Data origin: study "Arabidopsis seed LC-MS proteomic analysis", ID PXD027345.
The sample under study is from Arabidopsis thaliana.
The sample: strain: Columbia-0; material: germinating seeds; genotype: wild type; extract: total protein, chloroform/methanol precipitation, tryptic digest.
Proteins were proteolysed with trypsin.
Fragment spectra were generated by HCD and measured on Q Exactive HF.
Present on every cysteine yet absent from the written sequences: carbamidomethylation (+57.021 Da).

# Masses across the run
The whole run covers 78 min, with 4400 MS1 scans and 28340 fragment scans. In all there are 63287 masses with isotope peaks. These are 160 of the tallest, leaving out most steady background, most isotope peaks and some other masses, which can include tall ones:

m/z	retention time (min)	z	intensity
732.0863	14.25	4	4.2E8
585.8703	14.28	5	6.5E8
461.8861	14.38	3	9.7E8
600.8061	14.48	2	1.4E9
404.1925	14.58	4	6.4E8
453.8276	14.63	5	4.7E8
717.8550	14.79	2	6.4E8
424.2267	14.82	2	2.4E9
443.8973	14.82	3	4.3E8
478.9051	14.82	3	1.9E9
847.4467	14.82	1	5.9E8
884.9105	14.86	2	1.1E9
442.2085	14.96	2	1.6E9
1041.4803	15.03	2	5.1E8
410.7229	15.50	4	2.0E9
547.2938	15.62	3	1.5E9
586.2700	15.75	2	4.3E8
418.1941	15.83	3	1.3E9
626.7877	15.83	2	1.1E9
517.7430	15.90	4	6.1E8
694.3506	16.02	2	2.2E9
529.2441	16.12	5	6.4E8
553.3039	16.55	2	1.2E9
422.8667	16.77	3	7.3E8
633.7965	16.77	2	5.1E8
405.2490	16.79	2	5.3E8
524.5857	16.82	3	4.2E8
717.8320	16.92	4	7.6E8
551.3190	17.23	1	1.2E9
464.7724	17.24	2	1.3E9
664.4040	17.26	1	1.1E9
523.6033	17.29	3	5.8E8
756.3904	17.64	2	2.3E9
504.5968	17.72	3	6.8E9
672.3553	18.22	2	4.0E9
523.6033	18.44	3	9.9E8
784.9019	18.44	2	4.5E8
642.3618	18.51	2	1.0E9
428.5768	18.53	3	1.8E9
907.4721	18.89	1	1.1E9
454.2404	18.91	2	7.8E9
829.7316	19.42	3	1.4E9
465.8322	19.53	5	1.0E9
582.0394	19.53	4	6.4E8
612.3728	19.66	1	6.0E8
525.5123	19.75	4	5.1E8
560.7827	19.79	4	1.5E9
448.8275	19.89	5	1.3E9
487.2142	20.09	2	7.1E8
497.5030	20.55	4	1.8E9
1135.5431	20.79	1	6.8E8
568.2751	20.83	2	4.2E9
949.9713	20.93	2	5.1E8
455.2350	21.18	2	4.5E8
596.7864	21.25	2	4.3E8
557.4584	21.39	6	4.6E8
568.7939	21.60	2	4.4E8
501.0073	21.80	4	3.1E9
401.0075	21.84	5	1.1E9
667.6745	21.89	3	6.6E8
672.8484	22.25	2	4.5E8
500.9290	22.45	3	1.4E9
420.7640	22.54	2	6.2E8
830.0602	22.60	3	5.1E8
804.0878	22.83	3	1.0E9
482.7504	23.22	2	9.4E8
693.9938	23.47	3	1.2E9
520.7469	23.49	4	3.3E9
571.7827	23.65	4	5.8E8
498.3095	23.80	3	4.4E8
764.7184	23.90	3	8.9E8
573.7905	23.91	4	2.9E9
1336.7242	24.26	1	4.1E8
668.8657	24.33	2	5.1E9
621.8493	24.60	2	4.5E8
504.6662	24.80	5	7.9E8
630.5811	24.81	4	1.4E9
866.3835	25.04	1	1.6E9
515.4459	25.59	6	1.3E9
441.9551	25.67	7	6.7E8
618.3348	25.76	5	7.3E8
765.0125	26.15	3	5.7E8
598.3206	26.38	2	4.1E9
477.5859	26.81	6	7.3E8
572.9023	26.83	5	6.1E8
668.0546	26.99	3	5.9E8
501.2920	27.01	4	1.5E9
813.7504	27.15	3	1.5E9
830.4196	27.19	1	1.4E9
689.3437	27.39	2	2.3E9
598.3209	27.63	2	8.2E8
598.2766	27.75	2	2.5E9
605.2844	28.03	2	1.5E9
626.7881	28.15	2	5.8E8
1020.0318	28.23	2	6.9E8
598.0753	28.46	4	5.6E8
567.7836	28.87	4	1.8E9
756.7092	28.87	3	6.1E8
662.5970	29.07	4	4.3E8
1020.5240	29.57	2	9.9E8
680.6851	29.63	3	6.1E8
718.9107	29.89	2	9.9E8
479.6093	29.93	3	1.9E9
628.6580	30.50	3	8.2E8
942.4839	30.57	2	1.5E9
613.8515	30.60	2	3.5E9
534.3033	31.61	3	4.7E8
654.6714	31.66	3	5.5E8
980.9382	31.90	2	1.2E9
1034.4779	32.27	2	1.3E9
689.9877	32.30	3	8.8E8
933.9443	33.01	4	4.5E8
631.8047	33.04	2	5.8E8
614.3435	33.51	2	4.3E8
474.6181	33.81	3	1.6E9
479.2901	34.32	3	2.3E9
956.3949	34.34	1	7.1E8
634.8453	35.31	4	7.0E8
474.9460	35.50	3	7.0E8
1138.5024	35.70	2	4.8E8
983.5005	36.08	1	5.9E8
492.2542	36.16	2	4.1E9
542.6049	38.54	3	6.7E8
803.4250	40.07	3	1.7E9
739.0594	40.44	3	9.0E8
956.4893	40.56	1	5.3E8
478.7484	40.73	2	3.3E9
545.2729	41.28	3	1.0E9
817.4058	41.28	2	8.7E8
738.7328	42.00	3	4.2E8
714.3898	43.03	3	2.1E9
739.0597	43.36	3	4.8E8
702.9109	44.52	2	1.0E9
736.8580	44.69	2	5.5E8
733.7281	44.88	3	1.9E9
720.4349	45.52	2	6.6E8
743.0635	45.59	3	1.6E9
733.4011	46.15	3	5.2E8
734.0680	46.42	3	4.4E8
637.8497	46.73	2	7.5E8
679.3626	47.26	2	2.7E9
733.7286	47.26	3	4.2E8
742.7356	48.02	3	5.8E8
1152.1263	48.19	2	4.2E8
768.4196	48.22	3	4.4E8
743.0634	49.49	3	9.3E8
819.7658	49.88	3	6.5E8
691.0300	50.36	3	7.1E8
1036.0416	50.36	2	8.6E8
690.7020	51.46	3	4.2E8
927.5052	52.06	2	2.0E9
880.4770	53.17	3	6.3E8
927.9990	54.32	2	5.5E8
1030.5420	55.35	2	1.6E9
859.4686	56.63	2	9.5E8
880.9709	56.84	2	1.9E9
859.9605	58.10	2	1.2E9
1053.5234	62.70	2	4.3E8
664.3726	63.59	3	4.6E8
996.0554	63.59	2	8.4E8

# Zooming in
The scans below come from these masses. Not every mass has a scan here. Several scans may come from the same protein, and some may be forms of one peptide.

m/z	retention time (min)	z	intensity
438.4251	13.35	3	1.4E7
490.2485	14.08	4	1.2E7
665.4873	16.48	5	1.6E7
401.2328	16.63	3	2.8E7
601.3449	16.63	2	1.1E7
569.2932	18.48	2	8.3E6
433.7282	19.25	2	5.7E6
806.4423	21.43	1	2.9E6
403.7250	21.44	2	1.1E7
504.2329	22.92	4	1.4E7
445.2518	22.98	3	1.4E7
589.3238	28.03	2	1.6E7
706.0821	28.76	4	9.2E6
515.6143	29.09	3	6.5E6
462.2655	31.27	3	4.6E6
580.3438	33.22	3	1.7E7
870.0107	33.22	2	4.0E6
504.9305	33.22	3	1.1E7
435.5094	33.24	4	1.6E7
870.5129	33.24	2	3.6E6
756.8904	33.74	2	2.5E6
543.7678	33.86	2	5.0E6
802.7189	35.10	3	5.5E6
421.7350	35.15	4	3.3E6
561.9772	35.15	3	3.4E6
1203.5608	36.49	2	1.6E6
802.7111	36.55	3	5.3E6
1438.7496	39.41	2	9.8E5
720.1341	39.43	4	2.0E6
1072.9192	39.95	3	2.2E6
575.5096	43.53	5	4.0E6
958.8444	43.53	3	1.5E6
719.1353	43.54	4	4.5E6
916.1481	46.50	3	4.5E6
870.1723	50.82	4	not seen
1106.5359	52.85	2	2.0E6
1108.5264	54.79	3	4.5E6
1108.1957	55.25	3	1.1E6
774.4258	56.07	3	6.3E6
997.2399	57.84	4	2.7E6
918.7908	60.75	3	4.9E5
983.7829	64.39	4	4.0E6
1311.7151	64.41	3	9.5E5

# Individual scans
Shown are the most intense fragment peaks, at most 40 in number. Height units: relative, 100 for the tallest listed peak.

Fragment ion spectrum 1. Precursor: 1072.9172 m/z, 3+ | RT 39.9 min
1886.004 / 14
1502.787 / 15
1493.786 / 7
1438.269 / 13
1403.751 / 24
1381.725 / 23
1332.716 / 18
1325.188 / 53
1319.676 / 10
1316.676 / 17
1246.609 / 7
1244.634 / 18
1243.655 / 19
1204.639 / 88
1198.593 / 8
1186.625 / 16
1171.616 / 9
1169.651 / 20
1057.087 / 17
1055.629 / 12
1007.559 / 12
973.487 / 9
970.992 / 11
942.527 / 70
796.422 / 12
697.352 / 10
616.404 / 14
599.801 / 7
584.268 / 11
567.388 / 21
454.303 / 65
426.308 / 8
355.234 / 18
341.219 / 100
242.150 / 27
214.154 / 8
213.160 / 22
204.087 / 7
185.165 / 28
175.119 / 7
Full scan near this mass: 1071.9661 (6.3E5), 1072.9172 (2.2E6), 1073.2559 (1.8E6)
Marked peaks: 616.404 (y5+); 942.527 (y8+); 1169.651 (y10+); 1332.716 (y11+); 1403.751 (y12+); 1886.004 (y17+); 1007.559 (y18++); 1057.087 (y19++); 1186.625 (y22++); 1243.655 (y23++); 1325.188 (y24++); 1381.725 (y25++); 1438.269 (y26++); 213.160 (b2+); 341.219 (b3+); 454.303 (b4+); 567.388 (b5+); 1316.676 (y24-NH3++); 1493.786 (y27-NH3++); 185.165 (a2+); 426.308 (a4+); 214.154 (IQ-CO internal); 242.150 (IQ internal); 355.234 (IQL internal); 584.268 (PNDEK internal); 697.352 (PNDEKI internal)
Putative peptide: VIQLIYNSGDVKGPQTVAYNLPNDEKIVK at M+1
Reliability: 99%

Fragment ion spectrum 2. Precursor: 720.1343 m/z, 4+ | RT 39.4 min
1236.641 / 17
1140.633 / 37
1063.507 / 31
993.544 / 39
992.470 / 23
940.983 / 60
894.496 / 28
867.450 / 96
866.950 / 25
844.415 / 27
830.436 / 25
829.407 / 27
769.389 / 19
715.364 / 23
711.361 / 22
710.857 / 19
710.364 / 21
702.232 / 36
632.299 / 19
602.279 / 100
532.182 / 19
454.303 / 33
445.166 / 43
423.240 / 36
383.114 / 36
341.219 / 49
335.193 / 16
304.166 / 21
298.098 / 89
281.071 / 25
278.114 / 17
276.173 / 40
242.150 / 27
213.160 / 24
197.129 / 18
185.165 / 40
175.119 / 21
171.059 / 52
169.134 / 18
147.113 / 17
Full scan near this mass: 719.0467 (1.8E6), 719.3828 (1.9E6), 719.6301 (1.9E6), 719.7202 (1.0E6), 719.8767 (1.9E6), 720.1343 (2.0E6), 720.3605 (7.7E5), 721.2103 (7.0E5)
Marked peaks: 147.113 (y1+); 602.279 (y5+); 715.364 (y6+); 829.407 (y7+); 992.470 (y8+); 1063.507 (y9+); 213.160 (b2+); 341.219 (b3+); 454.303 (b4+); 185.165 (a2+)
Putative peptide: VIQLIYNSGDVKGPQTVAYNLPNDEK at M+2
Reliability: 85%
Not ruled out: something else - 15%

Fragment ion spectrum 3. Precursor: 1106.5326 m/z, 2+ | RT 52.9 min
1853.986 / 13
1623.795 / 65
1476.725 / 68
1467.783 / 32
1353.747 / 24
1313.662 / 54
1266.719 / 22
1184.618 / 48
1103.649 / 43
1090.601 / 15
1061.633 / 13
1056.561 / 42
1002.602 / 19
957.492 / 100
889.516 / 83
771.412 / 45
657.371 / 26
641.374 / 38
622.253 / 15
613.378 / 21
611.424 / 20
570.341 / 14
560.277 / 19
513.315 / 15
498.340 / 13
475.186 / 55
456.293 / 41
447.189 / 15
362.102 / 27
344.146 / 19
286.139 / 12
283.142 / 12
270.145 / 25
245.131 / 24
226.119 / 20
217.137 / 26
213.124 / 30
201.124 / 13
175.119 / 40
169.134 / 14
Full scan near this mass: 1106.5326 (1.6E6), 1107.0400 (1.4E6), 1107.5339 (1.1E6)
Marked peaks: 175.119 (y1+); 456.293 (y4+); 570.341 (y5+); 657.371 (y6+); 771.412 (y7+); 957.492 (y8+); 1056.561 (y9+); 1184.618 (y10+); 1313.662 (y11+); 1476.725 (y12+); 1623.795 (y13+); 245.131 (b2+); 475.186 (b4+); 217.137 (a2+); 447.189 (a4+); 283.142 (NPA internal); 344.146 (DDI internal); 362.102 (MDD internal)
Putative peptide: IMDDIFYEQVWNSNPALR at M+1
Reliability: 99%

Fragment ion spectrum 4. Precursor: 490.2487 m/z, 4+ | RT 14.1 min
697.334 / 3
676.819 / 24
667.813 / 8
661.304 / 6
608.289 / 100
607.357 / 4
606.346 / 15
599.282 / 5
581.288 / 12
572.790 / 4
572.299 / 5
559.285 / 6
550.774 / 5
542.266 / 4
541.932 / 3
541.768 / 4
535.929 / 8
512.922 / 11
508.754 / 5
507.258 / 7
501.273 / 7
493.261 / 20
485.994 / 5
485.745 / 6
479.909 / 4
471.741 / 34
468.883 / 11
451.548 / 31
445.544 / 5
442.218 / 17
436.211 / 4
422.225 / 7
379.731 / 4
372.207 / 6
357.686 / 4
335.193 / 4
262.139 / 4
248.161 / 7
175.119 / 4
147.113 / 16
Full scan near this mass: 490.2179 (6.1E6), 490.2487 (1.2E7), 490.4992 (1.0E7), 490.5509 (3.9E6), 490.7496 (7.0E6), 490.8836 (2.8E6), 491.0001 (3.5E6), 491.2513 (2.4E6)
Marked peaks: 147.113 (y1+); 248.161 (y2+); 335.193 (y3+); 422.225 (y4+); 493.261 (y5+); 606.346 (y6+); 372.207 (y7++); 508.754 (y10++); 357.686 (b6++); 471.741 (b8++); 507.258 (b9++); 550.774 (b10++); 608.289 (b11++); 676.819 (b12++); 451.548 (b12+++); 512.922 (b14+++); 541.932 (b15+++); 697.334 (b6-NH3+); 541.768 (b10-H2O++); 542.266 (b10-NH3++); 599.282 (b11-H2O++); 667.813 (b12-H2O++); 485.745 (p-H2O++++); 485.994 (p-NH3++++)
Putative peptide: RRSEANLDASDHLASSTK
Reliability: 99%

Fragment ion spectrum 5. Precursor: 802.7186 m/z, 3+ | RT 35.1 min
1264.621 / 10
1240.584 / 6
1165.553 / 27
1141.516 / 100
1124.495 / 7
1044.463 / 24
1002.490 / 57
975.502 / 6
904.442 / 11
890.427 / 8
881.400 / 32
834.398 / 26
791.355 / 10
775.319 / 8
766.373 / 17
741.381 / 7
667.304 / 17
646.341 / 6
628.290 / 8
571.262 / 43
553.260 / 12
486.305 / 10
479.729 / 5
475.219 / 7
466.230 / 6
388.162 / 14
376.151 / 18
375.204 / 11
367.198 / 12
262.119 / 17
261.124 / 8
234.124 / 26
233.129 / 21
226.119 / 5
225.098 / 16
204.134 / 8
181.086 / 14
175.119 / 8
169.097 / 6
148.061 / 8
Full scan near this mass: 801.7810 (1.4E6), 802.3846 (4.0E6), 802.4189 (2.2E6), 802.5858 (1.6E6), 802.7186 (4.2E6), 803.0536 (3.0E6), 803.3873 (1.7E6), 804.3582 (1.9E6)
Marked peaks: 204.134 (y2+); 367.198 (y3+); 553.260 (y5+); 667.304 (y6+); 766.373 (y7+); 881.400 (y8+); 1044.463 (y9+); 1141.516 (y10+); 571.262 (y10++); 1240.584 (y11+); 262.119 (b2+); 375.204 (b3+); 834.398 (b7+); 466.230 (b8++); 1002.490 (b9+); 1165.553 (b10+); 1264.621 (b11+); 1124.495 (y10-NH3+); 234.124 (a2+); 169.097 (PA internal); 233.129 (PY-CO internal); 261.124 (PY internal); 376.151 (PYD internal); 475.219 (VPYD internal)
Putative peptide: NFLSKEDPAYVPYDVNGEYGK at M+1
Reliability: 99%

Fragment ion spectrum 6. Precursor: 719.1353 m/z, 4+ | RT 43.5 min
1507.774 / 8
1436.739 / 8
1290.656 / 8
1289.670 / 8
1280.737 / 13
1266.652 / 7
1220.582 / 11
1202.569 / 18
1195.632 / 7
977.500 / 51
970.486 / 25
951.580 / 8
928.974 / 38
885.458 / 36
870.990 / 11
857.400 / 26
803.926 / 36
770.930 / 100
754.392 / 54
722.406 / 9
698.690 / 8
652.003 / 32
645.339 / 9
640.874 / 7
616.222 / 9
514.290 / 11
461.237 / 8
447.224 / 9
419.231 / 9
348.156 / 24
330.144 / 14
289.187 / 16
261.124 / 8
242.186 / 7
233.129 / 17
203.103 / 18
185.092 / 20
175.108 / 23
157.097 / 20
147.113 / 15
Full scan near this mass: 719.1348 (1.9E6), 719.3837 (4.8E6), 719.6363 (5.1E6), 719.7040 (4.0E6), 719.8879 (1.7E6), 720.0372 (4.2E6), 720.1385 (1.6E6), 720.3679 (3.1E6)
Marked peaks: 147.113 (y1+); 951.580 (y7+); 1280.737 (y10+); 640.874 (y10++); 722.406 (y11++); 770.930 (y12++); 514.290 (y12+++); 870.990 (y14++); 242.186 (b2+); 857.400 (b8+); 970.486 (b9+); 1220.582 (b11+); 1202.569 (b11-H2O+); 330.144 (PYS-H2O internal); 348.156 (PYS internal); 461.237 (YSIP internal); 616.222 (PDSNSD internal)
Putative peptide: KLPDSNSDLYSIPYSEIYRPFLKK
Reliability: 90%

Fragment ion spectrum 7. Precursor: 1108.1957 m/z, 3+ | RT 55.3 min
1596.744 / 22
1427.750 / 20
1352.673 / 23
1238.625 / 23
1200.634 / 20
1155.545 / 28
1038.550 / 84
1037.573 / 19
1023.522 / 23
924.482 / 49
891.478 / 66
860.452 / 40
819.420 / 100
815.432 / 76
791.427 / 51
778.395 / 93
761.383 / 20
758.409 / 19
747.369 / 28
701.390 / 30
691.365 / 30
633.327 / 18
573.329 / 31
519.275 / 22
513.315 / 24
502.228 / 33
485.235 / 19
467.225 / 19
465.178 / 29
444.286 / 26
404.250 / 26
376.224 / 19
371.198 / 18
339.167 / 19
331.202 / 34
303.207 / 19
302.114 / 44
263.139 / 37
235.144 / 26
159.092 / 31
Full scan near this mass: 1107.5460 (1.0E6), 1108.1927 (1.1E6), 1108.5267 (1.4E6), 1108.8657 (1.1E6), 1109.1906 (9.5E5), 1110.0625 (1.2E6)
Marked peaks: 404.250 (y4+); 519.275 (y5+); 691.365 (y7+); 778.395 (y8+); 891.478 (y9+); 1038.550 (y10+); 1238.625 (y12+); 1352.673 (y13+); 1596.744 (y15+); 302.114 (b2+); 465.178 (b3+); 1155.545 (b9+); 159.092 (immonium W)
Putative peptide: WDYFTINKSPWSSLDENEAFLSTADSAVK at M+1
Reliability: 90%

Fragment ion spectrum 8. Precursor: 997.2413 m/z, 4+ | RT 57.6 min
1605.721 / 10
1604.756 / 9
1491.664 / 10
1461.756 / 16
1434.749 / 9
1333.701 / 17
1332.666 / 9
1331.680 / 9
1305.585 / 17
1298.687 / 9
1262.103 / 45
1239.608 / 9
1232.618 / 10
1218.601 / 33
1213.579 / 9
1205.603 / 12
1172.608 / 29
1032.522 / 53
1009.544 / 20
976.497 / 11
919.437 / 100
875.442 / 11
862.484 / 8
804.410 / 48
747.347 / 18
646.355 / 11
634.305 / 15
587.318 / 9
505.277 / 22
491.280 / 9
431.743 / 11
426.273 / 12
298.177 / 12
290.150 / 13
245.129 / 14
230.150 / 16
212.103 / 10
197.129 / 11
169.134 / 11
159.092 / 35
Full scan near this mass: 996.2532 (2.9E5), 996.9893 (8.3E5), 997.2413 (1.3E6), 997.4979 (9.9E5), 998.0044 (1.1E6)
Marked peaks: 634.305 (y5+); 804.410 (y7+); 919.437 (y8+); 1032.522 (y9+); 1218.601 (y10+); 1331.680 (y11+); 1262.103 (y21++); 290.150 (b3+); 587.318 (b6+); 1298.687 (b13+); 1461.756 (b14+); 169.134 (PV-CO internal); 197.129 (PV internal); 230.150 (TK internal); 245.129 (FP internal); 298.177 (PVT internal); 426.273 (PVTK internal); 159.092 (immonium W)
Putative peptide: AAFPVTKPPGANFYPPDMDKMEFTLWLN(+0.98)GLTEEQK at M+2
Reliability: 90%

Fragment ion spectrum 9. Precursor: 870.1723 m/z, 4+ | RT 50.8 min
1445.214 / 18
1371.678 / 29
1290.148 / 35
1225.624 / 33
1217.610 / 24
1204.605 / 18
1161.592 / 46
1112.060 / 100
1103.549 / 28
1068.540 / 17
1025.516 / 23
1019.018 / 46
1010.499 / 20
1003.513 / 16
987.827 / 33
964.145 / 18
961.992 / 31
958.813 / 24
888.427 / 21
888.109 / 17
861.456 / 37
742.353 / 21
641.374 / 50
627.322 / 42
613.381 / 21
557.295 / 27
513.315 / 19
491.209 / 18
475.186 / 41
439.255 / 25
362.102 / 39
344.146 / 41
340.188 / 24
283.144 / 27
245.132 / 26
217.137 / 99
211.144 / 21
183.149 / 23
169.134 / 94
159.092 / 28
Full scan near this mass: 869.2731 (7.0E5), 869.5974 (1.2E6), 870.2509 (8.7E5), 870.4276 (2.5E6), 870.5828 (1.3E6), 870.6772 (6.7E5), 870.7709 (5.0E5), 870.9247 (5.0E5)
Marked peaks: 627.322 (y6+); 742.353 (y7+); 861.456 (y15++); 961.992 (y17++); 1019.018 (y18++); 1112.060 (y19++); 1161.592 (y20++); 1225.624 (y21++); 1290.148 (y22++); 1371.678 (y23++); 1445.214 (y24++); 245.132 (b2+); 475.186 (b4+); 1010.499 (y18-NH3++); 1103.549 (y19-NH3++); 217.137 (a2+); 344.146 (DDI internal); 362.102 (MDD internal); 159.092 (immonium W)
Putative peptide: IMDDIFYEQVWNSNPALRDWLKDHANASK at M+1
Reliability: 90%

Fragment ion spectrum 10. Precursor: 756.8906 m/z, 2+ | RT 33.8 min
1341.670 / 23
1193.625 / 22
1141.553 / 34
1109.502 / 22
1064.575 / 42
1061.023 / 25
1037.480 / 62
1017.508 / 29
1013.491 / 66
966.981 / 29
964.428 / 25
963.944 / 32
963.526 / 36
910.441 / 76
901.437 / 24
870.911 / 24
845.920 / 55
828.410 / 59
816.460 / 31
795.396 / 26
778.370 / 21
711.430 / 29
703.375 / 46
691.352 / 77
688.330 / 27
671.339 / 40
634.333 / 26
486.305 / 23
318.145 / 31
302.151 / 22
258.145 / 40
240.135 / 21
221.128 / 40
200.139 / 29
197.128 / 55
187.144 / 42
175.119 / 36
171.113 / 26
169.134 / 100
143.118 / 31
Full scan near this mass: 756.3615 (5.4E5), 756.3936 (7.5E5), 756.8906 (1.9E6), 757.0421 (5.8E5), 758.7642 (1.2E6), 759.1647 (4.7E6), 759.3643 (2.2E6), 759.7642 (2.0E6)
Marked peaks: 703.375 (y6+); 816.460 (y7+); 963.526 (y8+); 1064.575 (y9+); 1193.625 (y10+); 302.151 (b3-H2O+)
Putative peptide: ATFETFIGIRDDK
Reliability: 90%
Likely interfering peptide: AVSLQGQHGPFQSR, charge 2, m/z 756.39; its peaks: 171.113 (b2+); 175.119 (y1+); 258.145 (b3+); 634.333 (y5+); 691.352 (y6+); 828.410 (y7+); 1013.491 (y9+); 1141.553 (y10+); 1341.670 (y12+)

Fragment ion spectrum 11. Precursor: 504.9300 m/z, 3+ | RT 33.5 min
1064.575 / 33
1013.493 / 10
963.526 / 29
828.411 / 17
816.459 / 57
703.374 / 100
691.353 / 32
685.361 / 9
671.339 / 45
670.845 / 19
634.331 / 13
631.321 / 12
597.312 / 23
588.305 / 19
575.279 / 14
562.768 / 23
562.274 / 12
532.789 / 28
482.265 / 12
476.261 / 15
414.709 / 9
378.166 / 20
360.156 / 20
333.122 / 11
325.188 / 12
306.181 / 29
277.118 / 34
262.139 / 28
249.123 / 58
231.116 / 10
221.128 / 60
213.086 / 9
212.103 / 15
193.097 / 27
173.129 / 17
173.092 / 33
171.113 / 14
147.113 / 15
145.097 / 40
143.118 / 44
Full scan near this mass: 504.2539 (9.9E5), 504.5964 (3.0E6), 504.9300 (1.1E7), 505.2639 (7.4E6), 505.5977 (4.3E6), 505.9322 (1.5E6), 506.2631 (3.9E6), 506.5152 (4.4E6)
The same neutral mass as scan 10, at another charge and at about the same time. Shared peaks include that scan's y6+, y7+, y8+ and y9+.
Marked peaks: 147.113 (y1+); 262.139 (y2+); 703.374 (y6+); 816.459 (y7+); 963.526 (y8+); 482.265 (y8++); 1064.575 (y9+); 532.789 (y9++); 597.312 (y10++); 670.845 (y11++); 173.092 (b2+); 685.361 (y6-H2O+); 588.305 (y10-H2O++); 145.097 (a2+); 221.128 (TF-CO internal); 249.123 (TF internal); 277.118 (FE internal); 360.156 (TFE-H2O internal); 378.166 (TFE internal)
Putative peptide: ATFETFIGIRDDK
Reliability: 99%
Likely interfering peptide: AVSLQGQHGPFQSR, charge 3, m/z 504.60; its peaks: 171.113 (b2+); 634.331 (y5+); 691.353 (y6+); 828.411 (y7+); 1013.493 (y9+)

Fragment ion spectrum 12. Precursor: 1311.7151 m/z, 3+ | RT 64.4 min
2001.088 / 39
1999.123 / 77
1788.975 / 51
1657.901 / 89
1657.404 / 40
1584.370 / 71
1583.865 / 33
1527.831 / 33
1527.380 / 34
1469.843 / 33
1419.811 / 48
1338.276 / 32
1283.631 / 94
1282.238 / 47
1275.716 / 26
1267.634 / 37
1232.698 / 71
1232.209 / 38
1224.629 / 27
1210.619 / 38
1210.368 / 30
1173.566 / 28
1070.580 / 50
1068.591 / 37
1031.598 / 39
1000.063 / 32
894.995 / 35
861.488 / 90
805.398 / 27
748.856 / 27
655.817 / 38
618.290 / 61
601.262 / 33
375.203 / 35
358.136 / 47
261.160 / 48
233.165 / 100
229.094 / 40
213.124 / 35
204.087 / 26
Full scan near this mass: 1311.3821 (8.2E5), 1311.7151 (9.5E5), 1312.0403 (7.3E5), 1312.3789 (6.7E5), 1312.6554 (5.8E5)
Marked peaks: 1788.975 (y16+); 894.995 (y16++); 1999.123 (y18+); 1000.063 (y18++); 1068.591 (y19++); 1232.209 (y22++); 1338.276 (y24++); 1419.811 (y25++); 1583.865 (y28++); 1657.404 (y29++); 261.160 (b2+); 375.203 (b3+); 618.290 (b5+); 601.262 (b5-NH3+); 233.165 (a2+); 358.136 (NNE internal); 1584.370 (y28++ iso1); 1657.901 (y29++ iso1)
Putative peptide: FINNEFNDVYLVTILHPIPLEAFTLQKEEVSAVK at M+2
Reliability: 65%
Not ruled out: FINNEFN(+0.98)DVYLVTILHPIPLEAFTLQKEEVSAVK at M+1 - 25%
The 1 Da shift has two readings: isotope or deamidation.

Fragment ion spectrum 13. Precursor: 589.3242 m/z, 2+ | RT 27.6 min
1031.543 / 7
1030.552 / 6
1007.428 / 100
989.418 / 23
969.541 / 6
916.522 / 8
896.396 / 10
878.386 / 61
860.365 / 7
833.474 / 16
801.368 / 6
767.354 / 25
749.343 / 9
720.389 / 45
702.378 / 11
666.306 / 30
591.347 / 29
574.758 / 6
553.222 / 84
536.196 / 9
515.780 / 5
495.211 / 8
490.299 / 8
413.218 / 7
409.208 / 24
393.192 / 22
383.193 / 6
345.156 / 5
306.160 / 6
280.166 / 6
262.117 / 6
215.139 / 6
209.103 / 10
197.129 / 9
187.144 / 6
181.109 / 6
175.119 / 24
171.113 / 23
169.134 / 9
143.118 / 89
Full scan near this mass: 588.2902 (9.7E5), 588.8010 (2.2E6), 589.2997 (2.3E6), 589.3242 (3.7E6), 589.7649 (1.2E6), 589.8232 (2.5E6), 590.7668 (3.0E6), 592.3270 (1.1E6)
Marked peaks: 969.541 (y9+); 209.103 (b2+); 1031.543 (b10+); 801.368 (b8-H2O+); 181.109 (a2+)
Putative peptide: HAATGFFSVIK
Reliability: 60%
Not ruled out: something else - 40%

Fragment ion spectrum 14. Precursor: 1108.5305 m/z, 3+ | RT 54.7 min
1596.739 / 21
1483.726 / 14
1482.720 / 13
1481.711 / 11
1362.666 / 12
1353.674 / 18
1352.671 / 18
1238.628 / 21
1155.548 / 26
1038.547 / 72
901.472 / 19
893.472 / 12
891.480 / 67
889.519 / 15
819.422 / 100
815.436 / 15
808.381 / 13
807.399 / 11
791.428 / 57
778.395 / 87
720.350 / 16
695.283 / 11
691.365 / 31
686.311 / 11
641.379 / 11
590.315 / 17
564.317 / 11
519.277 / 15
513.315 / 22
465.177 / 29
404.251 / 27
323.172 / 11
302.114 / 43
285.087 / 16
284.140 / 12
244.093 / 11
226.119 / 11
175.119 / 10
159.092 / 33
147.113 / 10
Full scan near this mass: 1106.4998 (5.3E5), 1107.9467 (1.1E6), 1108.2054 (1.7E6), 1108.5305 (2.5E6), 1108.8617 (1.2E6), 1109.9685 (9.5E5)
Marked peaks: 147.113 (y1+); 404.251 (y4+); 519.277 (y5+); 590.315 (y6+); 691.365 (y7+); 778.395 (y8+); 891.480 (y9+); 1038.547 (y10+); 1238.628 (y12+); 1352.671 (y13+); 1481.711 (y14+); 1596.739 (y15+); 302.114 (b2+); 465.177 (b3+); 1155.548 (b9+); 695.283 (b5-H2O+); 244.093 (EN internal); 284.140 (PW internal); 686.311 (PWSSLD internal); 159.092 (immonium W); 1353.674 (y13+ iso1); 1482.720 (y14+ iso1); 1483.726 (y14+ iso2)
Putative peptide: WDYFTINKSPWSSLDENEAFLSTADSAVK at M+2
Reliability: 98%

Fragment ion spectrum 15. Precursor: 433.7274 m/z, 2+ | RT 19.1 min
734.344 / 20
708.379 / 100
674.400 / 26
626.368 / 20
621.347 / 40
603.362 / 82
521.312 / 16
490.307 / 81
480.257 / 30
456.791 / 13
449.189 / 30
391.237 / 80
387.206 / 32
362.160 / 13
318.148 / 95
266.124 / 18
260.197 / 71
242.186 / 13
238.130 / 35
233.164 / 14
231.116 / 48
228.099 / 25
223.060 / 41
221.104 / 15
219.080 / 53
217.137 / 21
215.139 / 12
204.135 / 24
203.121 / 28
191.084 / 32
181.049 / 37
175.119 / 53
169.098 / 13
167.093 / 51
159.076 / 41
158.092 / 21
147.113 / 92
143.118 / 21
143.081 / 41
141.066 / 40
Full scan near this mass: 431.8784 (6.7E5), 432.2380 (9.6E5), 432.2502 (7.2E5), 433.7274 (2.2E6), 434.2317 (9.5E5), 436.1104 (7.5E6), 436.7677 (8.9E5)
Marked peaks: 147.113 (y1+); 260.197 (y2+); 391.237 (y3+); 490.307 (y4+); 621.347 (y5+); 708.379 (y6+); 159.076 (b2+); 242.186 (y2-H2O+); 141.066 (b2-H2O+); 228.099 (b3-H2O+); 318.148 (SMV internal); 362.160 (MVM internal); 449.189 (SMVM internal)
Putative peptide: GTSMVMLK
Reliability: 99%

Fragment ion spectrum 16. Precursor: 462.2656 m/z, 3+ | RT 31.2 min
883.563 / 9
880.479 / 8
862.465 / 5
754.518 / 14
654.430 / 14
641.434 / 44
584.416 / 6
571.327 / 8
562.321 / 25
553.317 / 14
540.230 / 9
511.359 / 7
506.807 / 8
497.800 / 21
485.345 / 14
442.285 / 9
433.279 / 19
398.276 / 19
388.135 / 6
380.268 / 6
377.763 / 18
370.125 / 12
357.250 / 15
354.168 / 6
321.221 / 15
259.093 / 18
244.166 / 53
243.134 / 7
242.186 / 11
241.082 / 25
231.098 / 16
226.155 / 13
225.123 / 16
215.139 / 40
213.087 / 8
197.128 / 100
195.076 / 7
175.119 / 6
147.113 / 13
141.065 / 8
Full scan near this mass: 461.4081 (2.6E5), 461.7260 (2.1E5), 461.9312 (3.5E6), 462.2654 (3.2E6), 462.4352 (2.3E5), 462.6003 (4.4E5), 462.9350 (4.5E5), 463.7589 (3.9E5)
Marked peaks: 147.113 (y1+); 244.166 (y2+); 357.250 (y3+); 485.345 (y4+); 584.416 (y5+); 641.434 (y6+); 321.221 (y6++); 754.518 (y7+); 377.763 (y7++); 883.563 (y8+); 442.285 (y8++); 506.807 (y9++); 571.327 (y10++); 243.134 (b2+); 226.155 (y2-H2O+); 433.279 (y8-H2O++); 497.800 (y9-H2O++); 562.321 (y10-H2O++); 225.123 (b2-H2O+); 354.168 (b3-H2O+); 215.139 (a2+); 231.098 (EE-CO internal); 241.082 (EE-H2O internal); 242.186 (KL internal); 259.093 (EE internal); 370.125 (EEE-H2O internal); 388.135 (EEE internal); 398.276 (LGVK internal)
Putative peptide: ELEEELGVKLPK at M+1
Reliability: 99%

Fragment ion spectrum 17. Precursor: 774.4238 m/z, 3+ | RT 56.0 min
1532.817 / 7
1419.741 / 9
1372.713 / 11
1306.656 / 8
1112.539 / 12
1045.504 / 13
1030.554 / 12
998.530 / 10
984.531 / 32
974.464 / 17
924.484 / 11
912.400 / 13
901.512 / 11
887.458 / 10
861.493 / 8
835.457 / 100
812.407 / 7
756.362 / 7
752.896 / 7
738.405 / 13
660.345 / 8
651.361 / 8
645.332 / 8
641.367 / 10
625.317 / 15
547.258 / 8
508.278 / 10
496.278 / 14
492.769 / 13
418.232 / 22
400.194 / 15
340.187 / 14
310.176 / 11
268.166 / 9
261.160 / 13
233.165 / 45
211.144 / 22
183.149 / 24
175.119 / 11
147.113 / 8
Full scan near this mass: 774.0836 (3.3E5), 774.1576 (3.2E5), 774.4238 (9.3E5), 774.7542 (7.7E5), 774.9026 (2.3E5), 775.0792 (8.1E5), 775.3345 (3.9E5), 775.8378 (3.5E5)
Marked peaks: 147.113 (y1+); 310.176 (y2+); 496.278 (y4+); 625.317 (y5+); 738.405 (y6+); 835.457 (y7+); 418.232 (y7++); 1306.656 (y11+); 1419.741 (y12+); 1532.817 (y13+); 1030.554 (y18++); 261.160 (b2+); 901.512 (b8+); 1372.713 (b12+); 233.165 (a2+); 183.149 (LP-CO internal); 211.144 (LP internal); 340.187 (PLE internal)
Putative peptide: LFGDNLKLLEDNLPLESVYK at M+1
Reliability: 99%

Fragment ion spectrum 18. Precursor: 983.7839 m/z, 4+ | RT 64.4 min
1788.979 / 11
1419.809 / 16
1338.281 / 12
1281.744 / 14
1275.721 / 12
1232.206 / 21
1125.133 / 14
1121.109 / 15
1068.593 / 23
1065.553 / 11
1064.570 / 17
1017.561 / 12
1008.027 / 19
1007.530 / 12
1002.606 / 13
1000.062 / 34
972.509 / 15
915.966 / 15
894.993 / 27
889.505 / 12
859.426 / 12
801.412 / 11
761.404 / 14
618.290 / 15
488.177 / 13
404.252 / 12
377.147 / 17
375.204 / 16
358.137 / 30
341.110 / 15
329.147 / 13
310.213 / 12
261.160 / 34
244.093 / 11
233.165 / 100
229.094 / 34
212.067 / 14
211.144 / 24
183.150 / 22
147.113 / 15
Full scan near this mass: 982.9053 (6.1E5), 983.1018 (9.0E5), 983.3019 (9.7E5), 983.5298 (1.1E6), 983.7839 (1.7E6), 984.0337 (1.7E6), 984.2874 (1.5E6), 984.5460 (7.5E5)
Marked peaks: 147.113 (y1+); 404.252 (y4+); 761.404 (y7+); 889.505 (y8+); 1017.561 (y9+); 1788.979 (y16+); 894.993 (y16++); 1000.062 (y18++); 1068.593 (y19++); 1125.133 (y20++); 1232.206 (y22++); 1281.744 (y23++); 1338.281 (y24++); 1419.809 (y25++); 261.160 (b2+); 375.204 (b3+); 618.290 (b5+); 233.165 (a2+); 183.150 (PI-CO internal); 211.144 (PI internal); 229.094 (NN internal); 244.093 (NE internal); 329.147 (NDV internal); 358.137 (NNE internal); 377.147 (FND internal)
Putative peptide: FINNEFNDVYLVTILHPIPLEAFTLQKEEVSAVK at M+1
Reliability: 85%
Not ruled out: FINNEFN(+0.98)DVYLVTILHPIPLEAFTLQKEEVSAVK - 5%
The 1 Da shift has two readings: isotope or deamidation.

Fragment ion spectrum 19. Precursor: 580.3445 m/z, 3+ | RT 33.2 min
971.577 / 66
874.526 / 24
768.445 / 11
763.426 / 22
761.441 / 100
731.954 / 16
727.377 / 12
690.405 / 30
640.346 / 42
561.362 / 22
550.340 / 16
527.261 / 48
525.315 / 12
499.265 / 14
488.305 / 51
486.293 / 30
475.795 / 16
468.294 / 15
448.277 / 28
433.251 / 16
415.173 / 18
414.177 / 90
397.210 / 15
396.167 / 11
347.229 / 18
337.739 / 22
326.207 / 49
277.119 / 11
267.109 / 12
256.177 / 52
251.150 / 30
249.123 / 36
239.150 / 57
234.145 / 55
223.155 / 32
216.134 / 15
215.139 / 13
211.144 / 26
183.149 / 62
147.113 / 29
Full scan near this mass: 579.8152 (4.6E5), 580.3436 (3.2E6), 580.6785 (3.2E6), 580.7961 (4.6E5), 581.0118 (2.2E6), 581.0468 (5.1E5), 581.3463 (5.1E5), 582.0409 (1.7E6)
Marked peaks: 147.113 (y1+); 234.145 (y2+); 347.229 (y3+); 448.277 (y4+); 561.362 (y5+); 690.405 (y6+); 761.441 (y7+); 874.526 (y8+); 971.577 (y9+); 486.293 (y9++); 550.340 (y10++); 731.954 (y13++); 488.305 (y13+++); 277.119 (b2+); 414.177 (b3+); 527.261 (b4+); 640.346 (b5+); 768.445 (b6+); 433.251 (b7++); 525.315 (b9++); 216.134 (y2-H2O+); 396.167 (b3-H2O+); 249.123 (a2+); 499.265 (a4+); 183.149 (PI-CO internal); 211.144 (PI internal); 215.139 (IT internal); 223.155 (HI-CO internal); 251.150 (HI internal); 267.109 (EH internal)
Putative peptide: FEHILKPIAEITISK
Reliability: 99%

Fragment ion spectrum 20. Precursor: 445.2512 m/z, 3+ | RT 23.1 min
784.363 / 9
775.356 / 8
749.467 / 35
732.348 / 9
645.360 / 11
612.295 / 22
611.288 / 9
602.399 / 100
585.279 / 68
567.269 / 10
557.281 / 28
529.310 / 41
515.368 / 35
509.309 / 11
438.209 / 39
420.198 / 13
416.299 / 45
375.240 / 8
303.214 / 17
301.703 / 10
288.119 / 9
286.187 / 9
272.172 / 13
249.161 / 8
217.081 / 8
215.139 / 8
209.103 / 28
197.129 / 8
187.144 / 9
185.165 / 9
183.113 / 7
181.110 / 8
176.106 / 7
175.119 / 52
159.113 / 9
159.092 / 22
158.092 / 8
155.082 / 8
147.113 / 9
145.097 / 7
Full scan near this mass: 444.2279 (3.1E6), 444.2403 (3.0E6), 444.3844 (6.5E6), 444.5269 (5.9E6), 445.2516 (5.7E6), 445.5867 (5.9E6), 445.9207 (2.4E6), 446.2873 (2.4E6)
Marked peaks: 175.119 (y1+); 303.214 (y2+); 416.299 (y3+); 515.368 (y4+); 602.399 (y5+); 301.703 (y5++); 749.467 (y6+); 375.240 (y6++); 209.103 (b2+); 438.209 (b5+); 585.279 (b6+); 732.348 (b7+); 158.092 (y1-NH3+); 286.187 (y2-NH3+); 420.198 (b5-H2O+); 567.269 (b6-H2O+); 181.110 (a2+); 557.281 (a6+)
Putative peptide: HAATGFFSVIKR
Reliability: 99%

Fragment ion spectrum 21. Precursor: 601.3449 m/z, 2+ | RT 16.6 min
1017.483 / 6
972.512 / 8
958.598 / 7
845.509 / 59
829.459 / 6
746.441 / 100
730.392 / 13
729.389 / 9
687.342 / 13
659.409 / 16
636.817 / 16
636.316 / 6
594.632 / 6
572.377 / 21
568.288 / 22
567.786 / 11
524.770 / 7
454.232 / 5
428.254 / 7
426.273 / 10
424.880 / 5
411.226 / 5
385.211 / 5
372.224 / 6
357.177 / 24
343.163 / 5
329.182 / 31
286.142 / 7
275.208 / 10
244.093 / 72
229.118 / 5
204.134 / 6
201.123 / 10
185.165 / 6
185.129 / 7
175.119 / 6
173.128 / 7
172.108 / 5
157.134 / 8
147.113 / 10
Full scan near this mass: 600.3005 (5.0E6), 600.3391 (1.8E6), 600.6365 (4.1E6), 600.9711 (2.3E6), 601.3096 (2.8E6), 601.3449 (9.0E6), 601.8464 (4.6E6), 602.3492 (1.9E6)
Marked peaks: 147.113 (y1+); 275.208 (y2+); 572.377 (y5+); 659.409 (y6+); 746.441 (y7+); 845.509 (y8+); 958.598 (y9+); 244.093 (b3+); 357.177 (b4+); 329.182 (a4+); 173.128 (SL-CO internal); 201.123 (SL internal); 229.118 (DL internal); 286.142 (GDL internal); 385.211 (GDLV internal); 426.273 (PSLK internal)
Putative peptide: AGDLVSSPSLKK
Reliability: 99%

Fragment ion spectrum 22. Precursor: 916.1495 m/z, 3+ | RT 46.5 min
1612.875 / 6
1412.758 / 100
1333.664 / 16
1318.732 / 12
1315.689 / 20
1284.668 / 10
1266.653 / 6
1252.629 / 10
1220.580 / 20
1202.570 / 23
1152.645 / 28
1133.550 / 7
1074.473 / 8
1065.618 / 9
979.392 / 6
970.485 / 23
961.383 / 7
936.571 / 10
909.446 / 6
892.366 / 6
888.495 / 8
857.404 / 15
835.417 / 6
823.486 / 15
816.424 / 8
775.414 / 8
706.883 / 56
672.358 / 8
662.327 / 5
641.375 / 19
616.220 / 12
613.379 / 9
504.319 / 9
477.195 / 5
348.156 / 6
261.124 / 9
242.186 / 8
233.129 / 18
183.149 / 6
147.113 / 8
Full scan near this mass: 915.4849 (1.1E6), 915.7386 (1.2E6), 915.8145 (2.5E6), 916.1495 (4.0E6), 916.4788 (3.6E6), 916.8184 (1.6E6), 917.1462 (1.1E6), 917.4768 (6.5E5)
Marked peaks: 147.113 (y1+); 504.319 (y4+); 823.486 (y6+); 936.571 (y7+); 1065.618 (y8+); 1152.645 (y9+); 1412.758 (y11+); 706.883 (y11++); 1612.875 (y13+); 1252.629 (y21++); 835.417 (y21+++); 242.186 (b2+); 857.404 (b8+); 970.485 (b9+); 1133.550 (b10+); 1220.580 (b11+); 1333.664 (b12+); 1202.570 (b11-H2O+); 233.129 (PY-CO internal); 261.124 (PY internal); 348.156 (PYS internal); 616.220 (PDSNSD internal)
Putative peptide: KLPDSNSDLYSIPYSEIYRPFLK at M+1
Reliability: 99%

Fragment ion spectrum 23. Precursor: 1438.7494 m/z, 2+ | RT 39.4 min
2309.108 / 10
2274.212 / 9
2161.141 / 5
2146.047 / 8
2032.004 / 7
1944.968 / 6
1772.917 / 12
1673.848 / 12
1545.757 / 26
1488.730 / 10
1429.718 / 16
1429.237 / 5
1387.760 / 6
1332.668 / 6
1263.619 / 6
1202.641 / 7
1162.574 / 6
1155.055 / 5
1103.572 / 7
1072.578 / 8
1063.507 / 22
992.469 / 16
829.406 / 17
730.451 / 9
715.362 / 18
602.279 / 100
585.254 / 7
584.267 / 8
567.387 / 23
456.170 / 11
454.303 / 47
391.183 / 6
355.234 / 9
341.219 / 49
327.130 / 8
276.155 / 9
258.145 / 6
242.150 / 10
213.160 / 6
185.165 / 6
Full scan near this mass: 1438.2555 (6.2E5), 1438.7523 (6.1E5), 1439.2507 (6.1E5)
Marked peaks: 276.155 (y2+); 391.183 (y3+); 602.279 (y5+); 715.362 (y6+); 829.406 (y7+); 992.469 (y8+); 1063.507 (y9+); 1162.574 (y10+); 1263.619 (y11+); 1488.730 (y13+); 1545.757 (y14+); 1673.848 (y15+); 1772.917 (y16+); 1944.968 (y18+); 2032.004 (y19+); 2146.047 (y20+); 2309.108 (y21+); 1155.055 (y21++); 213.160 (b2+); 341.219 (b3+); 454.303 (b4+); 567.387 (b5+); 730.451 (b6+); 1103.572 (b10+); 1202.641 (b11+); 1387.760 (b13+); 2161.141 (b20+); 2274.212 (b21+); 258.145 (y2-H2O+); 584.267 (y5-H2O+); 585.254 (y5-NH3+); 185.165 (a2+); 1429.237 (p-H2O++); 242.150 (IQ internal); 327.130 (PND internal); 355.234 (IQL internal); 456.170 (PNDE internal)
Putative peptide: VIQLIYNSGDVKGPQTVAYNLPNDEK at M+1
Reliability: 99%

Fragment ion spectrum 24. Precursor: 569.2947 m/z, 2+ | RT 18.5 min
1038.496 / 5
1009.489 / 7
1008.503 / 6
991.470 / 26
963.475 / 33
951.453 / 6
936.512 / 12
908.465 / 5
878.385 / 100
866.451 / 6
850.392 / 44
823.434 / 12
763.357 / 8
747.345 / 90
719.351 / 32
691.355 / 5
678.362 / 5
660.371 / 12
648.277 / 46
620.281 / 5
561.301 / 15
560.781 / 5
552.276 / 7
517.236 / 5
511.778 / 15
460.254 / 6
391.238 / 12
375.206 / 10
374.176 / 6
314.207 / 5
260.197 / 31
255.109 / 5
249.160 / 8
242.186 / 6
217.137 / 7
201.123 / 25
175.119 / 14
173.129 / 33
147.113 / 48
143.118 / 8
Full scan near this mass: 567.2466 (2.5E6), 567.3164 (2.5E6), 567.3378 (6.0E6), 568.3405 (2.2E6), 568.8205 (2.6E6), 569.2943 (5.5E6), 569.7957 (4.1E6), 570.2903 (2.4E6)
Compared with scan 15, this peptide measures about 271.13 Da heavier. The peaks in common include that scan's y1+, y2+ and y3+.
Marked peaks: 147.113 (y1+); 260.197 (y2+); 391.238 (y3+); 866.451 (y8+); 511.778 (y9++); 517.236 (b5+); 648.277 (b6+); 747.345 (b7+); 374.176 (b7++); 878.385 (b8+); 991.470 (b9+); 242.186 (y2-H2O+); 691.355 (y6-NH3+); 255.109 (b2-NH3+); 620.281 (a6+); 719.351 (a7+); 850.392 (a8+); 963.475 (a9+); 560.781 (p-NH3++)
Putative peptide: DRGTSMVMLK
Reliability: 99%

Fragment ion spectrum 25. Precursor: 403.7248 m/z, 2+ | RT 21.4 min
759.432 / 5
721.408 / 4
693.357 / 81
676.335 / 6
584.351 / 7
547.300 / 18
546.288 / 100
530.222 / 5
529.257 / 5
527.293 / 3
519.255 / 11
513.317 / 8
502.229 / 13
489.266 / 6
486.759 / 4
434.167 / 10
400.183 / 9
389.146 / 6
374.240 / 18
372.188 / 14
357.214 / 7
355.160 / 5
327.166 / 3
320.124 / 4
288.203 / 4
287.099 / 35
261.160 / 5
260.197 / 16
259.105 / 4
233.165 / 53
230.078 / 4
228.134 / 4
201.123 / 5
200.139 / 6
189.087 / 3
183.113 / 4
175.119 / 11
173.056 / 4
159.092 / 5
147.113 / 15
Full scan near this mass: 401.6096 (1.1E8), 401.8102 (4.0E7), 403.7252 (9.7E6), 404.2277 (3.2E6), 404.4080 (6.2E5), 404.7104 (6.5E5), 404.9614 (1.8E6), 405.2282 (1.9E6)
Marked peaks: 147.113 (y1+); 260.197 (y2+); 374.240 (y3+); 489.266 (y4+); 546.288 (y5+); 693.357 (y6+); 261.160 (b2+); 357.214 (y3-NH3+); 529.257 (y5-NH3+); 676.335 (y6-NH3+); 530.222 (b5-NH3+); 233.165 (a2+); 173.056 (GD internal); 200.139 (NL-CO internal); 228.134 (NL internal); 230.078 (DN internal); 287.099 (GDN internal); 320.124 (FGD internal); 400.183 (GDNL internal); 434.167 (FGDN internal)
Putative peptide: LFGDNLK
Reliability: 99%

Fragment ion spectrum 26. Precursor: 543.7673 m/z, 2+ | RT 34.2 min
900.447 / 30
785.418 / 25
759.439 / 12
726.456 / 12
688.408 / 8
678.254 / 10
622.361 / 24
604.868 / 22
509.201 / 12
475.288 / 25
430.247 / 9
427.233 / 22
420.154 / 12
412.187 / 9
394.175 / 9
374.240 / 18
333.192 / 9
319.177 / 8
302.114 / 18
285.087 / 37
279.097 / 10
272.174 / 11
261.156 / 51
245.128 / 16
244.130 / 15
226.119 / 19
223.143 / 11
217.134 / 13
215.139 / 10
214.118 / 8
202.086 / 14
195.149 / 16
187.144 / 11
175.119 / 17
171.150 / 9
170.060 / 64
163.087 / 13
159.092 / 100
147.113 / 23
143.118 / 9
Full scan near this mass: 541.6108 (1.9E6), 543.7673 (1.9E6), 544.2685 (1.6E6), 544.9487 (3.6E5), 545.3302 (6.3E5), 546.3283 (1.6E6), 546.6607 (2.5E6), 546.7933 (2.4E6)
Marked peaks: 147.113 (y1+); 261.156 (y2+); 374.240 (y3+); 475.288 (y4+); 622.361 (y5+); 785.418 (y6+); 900.447 (y7+); 302.114 (b2+); 244.130 (y2-NH3+); 187.144 (TI-CO internal); 215.139 (TI internal); 279.097 (DY internal); 394.175 (YFT-H2O internal); 412.187 (YFT internal); 159.092 (immonium W)
Putative peptide: WDYFTINK
Reliability: 99%

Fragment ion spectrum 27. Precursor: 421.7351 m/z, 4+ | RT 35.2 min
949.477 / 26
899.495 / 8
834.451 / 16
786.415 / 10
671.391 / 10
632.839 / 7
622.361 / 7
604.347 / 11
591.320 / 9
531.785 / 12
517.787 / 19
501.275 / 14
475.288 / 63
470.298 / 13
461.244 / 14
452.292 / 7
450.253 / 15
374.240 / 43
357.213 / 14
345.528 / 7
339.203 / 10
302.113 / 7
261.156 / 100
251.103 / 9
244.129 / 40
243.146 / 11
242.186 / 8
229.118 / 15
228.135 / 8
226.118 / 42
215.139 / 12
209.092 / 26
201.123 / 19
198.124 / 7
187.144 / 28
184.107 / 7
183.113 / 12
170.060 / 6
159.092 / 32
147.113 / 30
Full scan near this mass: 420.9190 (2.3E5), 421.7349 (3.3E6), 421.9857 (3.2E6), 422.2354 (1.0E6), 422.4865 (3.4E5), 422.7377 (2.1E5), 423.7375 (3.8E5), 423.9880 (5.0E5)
Relative to scan 26, the neutral mass is about 597.39 Da heavier. Recurring here: that scan's y1+, y2+, y3+, y4+ and y5+. Moved by the same mass: that scan's b2+ to 899.495 (b7+ here).
Marked peaks: 147.113 (y1+); 261.156 (y2+); 374.240 (y3+); 475.288 (y4+); 622.361 (y5+); 229.118 (b2+); 357.213 (b3+); 470.298 (b4+); 899.495 (b7+); 450.253 (b7++); 531.785 (b8++); 243.146 (y2-H2O+); 244.129 (y2-NH3+); 604.347 (y5-H2O+); 339.203 (b3-H2O+); 201.123 (a2+); 187.144 (TI-CO internal); 215.139 (TI internal); 228.135 (IN internal); 242.186 (KL internal); 302.113 (WD internal); 159.092 (immonium W)
Putative peptide: LDKLKWDYFTINK
Reliability: 99%

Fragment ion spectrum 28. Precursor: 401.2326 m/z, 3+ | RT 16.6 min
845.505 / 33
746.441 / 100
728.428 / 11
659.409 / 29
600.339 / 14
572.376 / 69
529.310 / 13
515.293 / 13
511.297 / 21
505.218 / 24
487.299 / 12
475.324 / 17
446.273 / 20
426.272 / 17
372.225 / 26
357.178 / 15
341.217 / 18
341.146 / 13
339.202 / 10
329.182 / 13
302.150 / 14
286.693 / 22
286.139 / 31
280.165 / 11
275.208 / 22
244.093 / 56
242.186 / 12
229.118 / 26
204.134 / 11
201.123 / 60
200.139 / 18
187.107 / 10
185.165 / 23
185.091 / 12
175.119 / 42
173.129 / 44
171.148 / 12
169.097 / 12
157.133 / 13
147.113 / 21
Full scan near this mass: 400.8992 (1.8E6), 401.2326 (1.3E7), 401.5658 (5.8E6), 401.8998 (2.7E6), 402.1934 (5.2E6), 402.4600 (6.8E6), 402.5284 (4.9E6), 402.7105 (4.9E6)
Same neutral mass as scan 21, at another charge and at about the same time. Recurring here: that scan's b3+, b4+, y1+, y2+, y5+, y6+, y7+ and y8+.
Marked peaks: 147.113 (y1+); 275.208 (y2+); 475.324 (y4+); 572.376 (y5+); 286.693 (y5++); 659.409 (y6+); 746.441 (y7+); 845.505 (y8+); 244.093 (b3+); 357.178 (b4+); 728.428 (y7-H2O+); 329.182 (a4+); 169.097 (VS-H2O internal); 173.129 (SL-CO internal); 185.091 (SP internal); 187.107 (VS internal); 201.123 (SL internal); 229.118 (DL internal); 242.186 (LK internal); 286.139 (GDL internal); 426.272 (PSLK internal)
Putative peptide: AGDLVSSPSLKK
Reliability: 99%

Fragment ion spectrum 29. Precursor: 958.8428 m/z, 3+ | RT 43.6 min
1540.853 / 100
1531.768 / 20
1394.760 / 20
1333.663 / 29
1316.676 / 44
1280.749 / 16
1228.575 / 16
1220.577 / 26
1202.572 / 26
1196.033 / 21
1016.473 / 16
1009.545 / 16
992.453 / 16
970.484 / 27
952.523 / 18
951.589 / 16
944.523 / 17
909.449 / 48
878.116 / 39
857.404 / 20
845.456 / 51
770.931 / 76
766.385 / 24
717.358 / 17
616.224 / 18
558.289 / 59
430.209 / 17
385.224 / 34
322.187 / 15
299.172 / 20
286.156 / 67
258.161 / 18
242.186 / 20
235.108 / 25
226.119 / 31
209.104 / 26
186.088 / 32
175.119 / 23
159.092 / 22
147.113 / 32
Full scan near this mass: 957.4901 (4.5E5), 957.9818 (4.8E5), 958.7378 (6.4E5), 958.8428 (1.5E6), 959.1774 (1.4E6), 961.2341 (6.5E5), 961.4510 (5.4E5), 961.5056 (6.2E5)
Marked peaks: 147.113 (y1+); 951.589 (y7+); 1280.749 (y10+); 1540.853 (y12+); 770.931 (y12++); 952.523 (y15++); 1316.676 (y22++); 878.116 (y22+++); 242.186 (b2+); 857.404 (b8+); 970.484 (b9+); 1220.577 (b11+); 1333.663 (b12+); 1202.572 (b11-H2O+); 616.224 (PDSNSD internal)
Putative peptide: KLPDSNSDLYSIPYSEIYRPFLKK at M+1
Reliability: 90%

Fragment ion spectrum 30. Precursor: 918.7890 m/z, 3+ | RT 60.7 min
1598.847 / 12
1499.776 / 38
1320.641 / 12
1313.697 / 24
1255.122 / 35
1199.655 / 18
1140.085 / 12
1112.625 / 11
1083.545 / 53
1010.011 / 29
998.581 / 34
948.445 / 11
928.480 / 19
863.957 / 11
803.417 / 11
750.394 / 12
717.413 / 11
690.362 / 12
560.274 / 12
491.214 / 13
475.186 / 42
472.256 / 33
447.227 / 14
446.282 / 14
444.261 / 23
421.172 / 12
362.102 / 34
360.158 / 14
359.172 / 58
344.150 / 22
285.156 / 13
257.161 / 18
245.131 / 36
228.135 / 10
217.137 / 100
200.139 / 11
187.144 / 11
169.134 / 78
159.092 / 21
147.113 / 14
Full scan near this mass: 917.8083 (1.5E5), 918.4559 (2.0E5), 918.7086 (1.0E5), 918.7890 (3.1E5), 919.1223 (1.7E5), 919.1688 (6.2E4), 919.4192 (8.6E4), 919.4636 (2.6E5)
Marked peaks: 147.113 (y1+); 446.282 (y3+); 717.413 (y5+); 998.581 (y8+); 1112.625 (y9+); 1199.655 (y10+); 1313.697 (y11+); 1499.776 (y12+); 750.394 (y12++); 1598.847 (y13+); 863.957 (y14++); 928.480 (y15++); 1010.011 (y16++); 1083.545 (y17++); 1140.085 (y18++); 1255.122 (y20++); 1320.641 (y21++); 245.131 (b2+); 360.158 (b3+); 475.186 (b4+); 217.137 (a2+); 200.139 (QV-CO internal); 228.135 (QV internal); 362.102 (MDD internal); 421.172 (YEQ internal); 491.214 (DDIF internal); 159.092 (immonium W)
Putative peptide: IMDDIFYEQVWNSNPALRDWLK at M+1
Reliability: 99%

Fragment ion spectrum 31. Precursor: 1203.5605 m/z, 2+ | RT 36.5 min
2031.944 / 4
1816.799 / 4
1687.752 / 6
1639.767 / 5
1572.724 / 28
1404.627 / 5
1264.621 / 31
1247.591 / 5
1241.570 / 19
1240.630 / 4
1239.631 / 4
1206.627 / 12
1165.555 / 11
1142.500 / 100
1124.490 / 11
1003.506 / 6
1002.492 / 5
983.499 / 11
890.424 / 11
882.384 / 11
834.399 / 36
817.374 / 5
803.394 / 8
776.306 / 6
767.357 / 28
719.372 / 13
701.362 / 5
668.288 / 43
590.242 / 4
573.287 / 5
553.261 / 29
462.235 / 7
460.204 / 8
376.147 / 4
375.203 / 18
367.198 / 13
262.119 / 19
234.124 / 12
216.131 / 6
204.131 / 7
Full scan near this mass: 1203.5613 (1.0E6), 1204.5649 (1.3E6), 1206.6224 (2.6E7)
Marked peaks: 367.198 (y3+); 553.261 (y5+); 668.288 (y6+); 767.357 (y7+); 882.384 (y8+); 1142.500 (y10+); 1241.570 (y11+); 1404.627 (y12+); 1572.724 (y14+); 1687.752 (y15+); 1816.799 (y16+); 262.119 (b2+); 375.203 (b3+); 462.235 (b4+); 719.372 (b6+); 834.399 (b7+); 1002.492 (b9+); 1165.555 (b10+); 1264.621 (b11+); 1639.767 (b14+); 1124.490 (y10-H2O+); 701.362 (b6-H2O+); 817.374 (b7-NH3+); 1247.591 (b11-NH3+); 234.124 (a2+); 460.204 (SKED internal); 590.242 (PYDVN(+0.98) internal)
Putative peptide: NFLSKEDPAYVPYDVN(+0.98)GEYGK
Reliability: 99%

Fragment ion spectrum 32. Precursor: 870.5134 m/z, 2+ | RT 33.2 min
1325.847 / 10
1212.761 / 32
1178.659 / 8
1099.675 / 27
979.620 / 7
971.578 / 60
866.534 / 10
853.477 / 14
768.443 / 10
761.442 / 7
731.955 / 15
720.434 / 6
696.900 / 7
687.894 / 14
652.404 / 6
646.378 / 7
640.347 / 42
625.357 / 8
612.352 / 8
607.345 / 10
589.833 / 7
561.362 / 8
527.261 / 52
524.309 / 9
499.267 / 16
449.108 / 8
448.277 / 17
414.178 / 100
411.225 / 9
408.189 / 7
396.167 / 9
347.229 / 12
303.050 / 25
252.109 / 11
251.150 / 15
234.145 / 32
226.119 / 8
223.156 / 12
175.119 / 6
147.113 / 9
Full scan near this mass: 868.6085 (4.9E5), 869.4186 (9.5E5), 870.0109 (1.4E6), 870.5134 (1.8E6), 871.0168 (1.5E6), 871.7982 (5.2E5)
Marked peaks: 147.113 (y1+); 234.145 (y2+); 347.229 (y3+); 448.277 (y4+); 561.362 (y5+); 761.442 (y7+); 971.578 (y9+); 1099.675 (y10+); 1212.761 (y11+); 1325.847 (y12+); 731.955 (y13++); 414.178 (b3+); 527.261 (b4+); 640.347 (b5+); 768.443 (b6+); 1178.659 (b10+); 589.833 (b10++); 646.378 (b11++); 696.900 (b12++); 396.167 (b3-H2O+); 687.894 (b12-H2O++); 499.267 (a4+); 612.352 (a5+); 223.156 (HI-CO internal); 251.150 (HI internal); 411.225 (PIAE internal); 524.309 (PIAEI internal); 625.357 (PIAEIT internal)
Putative peptide: FEHILKPIAEITISK at M+1
Reliability: 99%

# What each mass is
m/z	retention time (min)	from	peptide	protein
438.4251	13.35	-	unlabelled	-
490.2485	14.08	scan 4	RRSEANLDASDHLASSTK	NUDT3
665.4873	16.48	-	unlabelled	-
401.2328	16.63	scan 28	AGDLVSSPSLKK	NUDT3
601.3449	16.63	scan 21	AGDLVSSPSLKK	NUDT3
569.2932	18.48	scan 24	DRGTSMVMLK	NUDT3
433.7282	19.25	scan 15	GTSMVMLK	NUDT3
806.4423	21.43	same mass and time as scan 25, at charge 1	LFGDNLK	NUDT3
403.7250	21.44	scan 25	LFGDNLK	NUDT3
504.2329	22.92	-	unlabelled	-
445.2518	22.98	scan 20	HAATGFFSVIKR	NUDT3
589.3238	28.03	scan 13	HAATGFFSVIK (uncertain)	NUDT3, if the peptide is right
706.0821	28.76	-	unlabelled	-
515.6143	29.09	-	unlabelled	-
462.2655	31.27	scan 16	ELEEELGVKLPK at M+1	NUDT3
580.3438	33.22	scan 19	FEHILKPIAEITISK	NUDT3
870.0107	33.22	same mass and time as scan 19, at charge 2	FEHILKPIAEITISK	NUDT3
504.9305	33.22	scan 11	ATFETFIGIRDDK	NUDT3
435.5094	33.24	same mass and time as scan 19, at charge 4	FEHILKPIAEITISK	NUDT3
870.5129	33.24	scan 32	FEHILKPIAEITISK at M+1	NUDT3
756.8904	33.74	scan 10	ATFETFIGIRDDK	NUDT3
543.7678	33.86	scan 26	WDYFTINK	NUDT3
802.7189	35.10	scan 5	NFLSKEDPAYVPYDVNGEYGK at M+1	NUDT3
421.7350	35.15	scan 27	LDKLKWDYFTINK	NUDT3
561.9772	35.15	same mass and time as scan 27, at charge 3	LDKLKWDYFTINK	NUDT3
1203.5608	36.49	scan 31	NFLSKEDPAYVPYDVN(+0.98)GEYGK	NUDT3
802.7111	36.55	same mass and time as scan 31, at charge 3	NFLSKEDPAYVPYDVN(+0.98)GEYGK	NUDT3
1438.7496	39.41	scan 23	VIQLIYNSGDVKGPQTVAYNLPNDEK at M+1	NUDT3
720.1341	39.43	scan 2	VIQLIYNSGDVKGPQTVAYNLPNDEK at M+2	NUDT3
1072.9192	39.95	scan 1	VIQLIYNSGDVKGPQTVAYNLPNDEKIVK at M+1	NUDT3
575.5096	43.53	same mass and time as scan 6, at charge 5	KLPDSNSDLYSIPYSEIYRPFLKK	NUDT3
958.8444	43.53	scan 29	KLPDSNSDLYSIPYSEIYRPFLKK at M+1	NUDT3
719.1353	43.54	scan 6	KLPDSNSDLYSIPYSEIYRPFLKK	NUDT3
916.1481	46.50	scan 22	KLPDSNSDLYSIPYSEIYRPFLK at M+1	NUDT3
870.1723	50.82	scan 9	IMDDIFYEQVWNSNPALRDWLKDHANASK at M+1	NUDT3
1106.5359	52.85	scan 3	IMDDIFYEQVWNSNPALR at M+1	NUDT3
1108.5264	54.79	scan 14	WDYFTINKSPWSSLDENEAFLSTADSAVK at M+2	NUDT3
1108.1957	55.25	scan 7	WDYFTINKSPWSSLDENEAFLSTADSAVK at M+1	NUDT3
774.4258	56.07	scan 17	LFGDNLKLLEDNLPLESVYK at M+1	NUDT3
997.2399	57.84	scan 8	AAFPVTKPPGANFYPPDMDKMEFTLWLN(+0.98)GLTEEQK at M+2	NUDT3
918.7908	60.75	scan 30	IMDDIFYEQVWNSNPALRDWLK at M+1	NUDT3
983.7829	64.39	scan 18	FINNEFNDVYLVTILHPIPLEAFTLQKEEVSAVK at M+1	NUDT3
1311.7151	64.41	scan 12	FINNEFNDVYLVTILHPIPLEAFTLQKEEVSAVK at M+2 (uncertain)	NUDT3

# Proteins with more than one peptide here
- Scans 1, 2, 3, 4, 5, 6, 7, 8, 9, 10, 11, 12, 14, 15, 16, 17, 18, 19, 20, 21, 22, 23, 24, 25, 26, 27, 28, 29, 30, 31 and 32: 23 peptides of Nudix hydrolase 3 (NUDT3, Q8L831). These scans cover residues 84-95, 115-148, 157-177, 233-295, 314-401, 409-420, 467-479, 486-505, 516-554 and 561-575 of its 772 residues. Scan 13 may belong here too.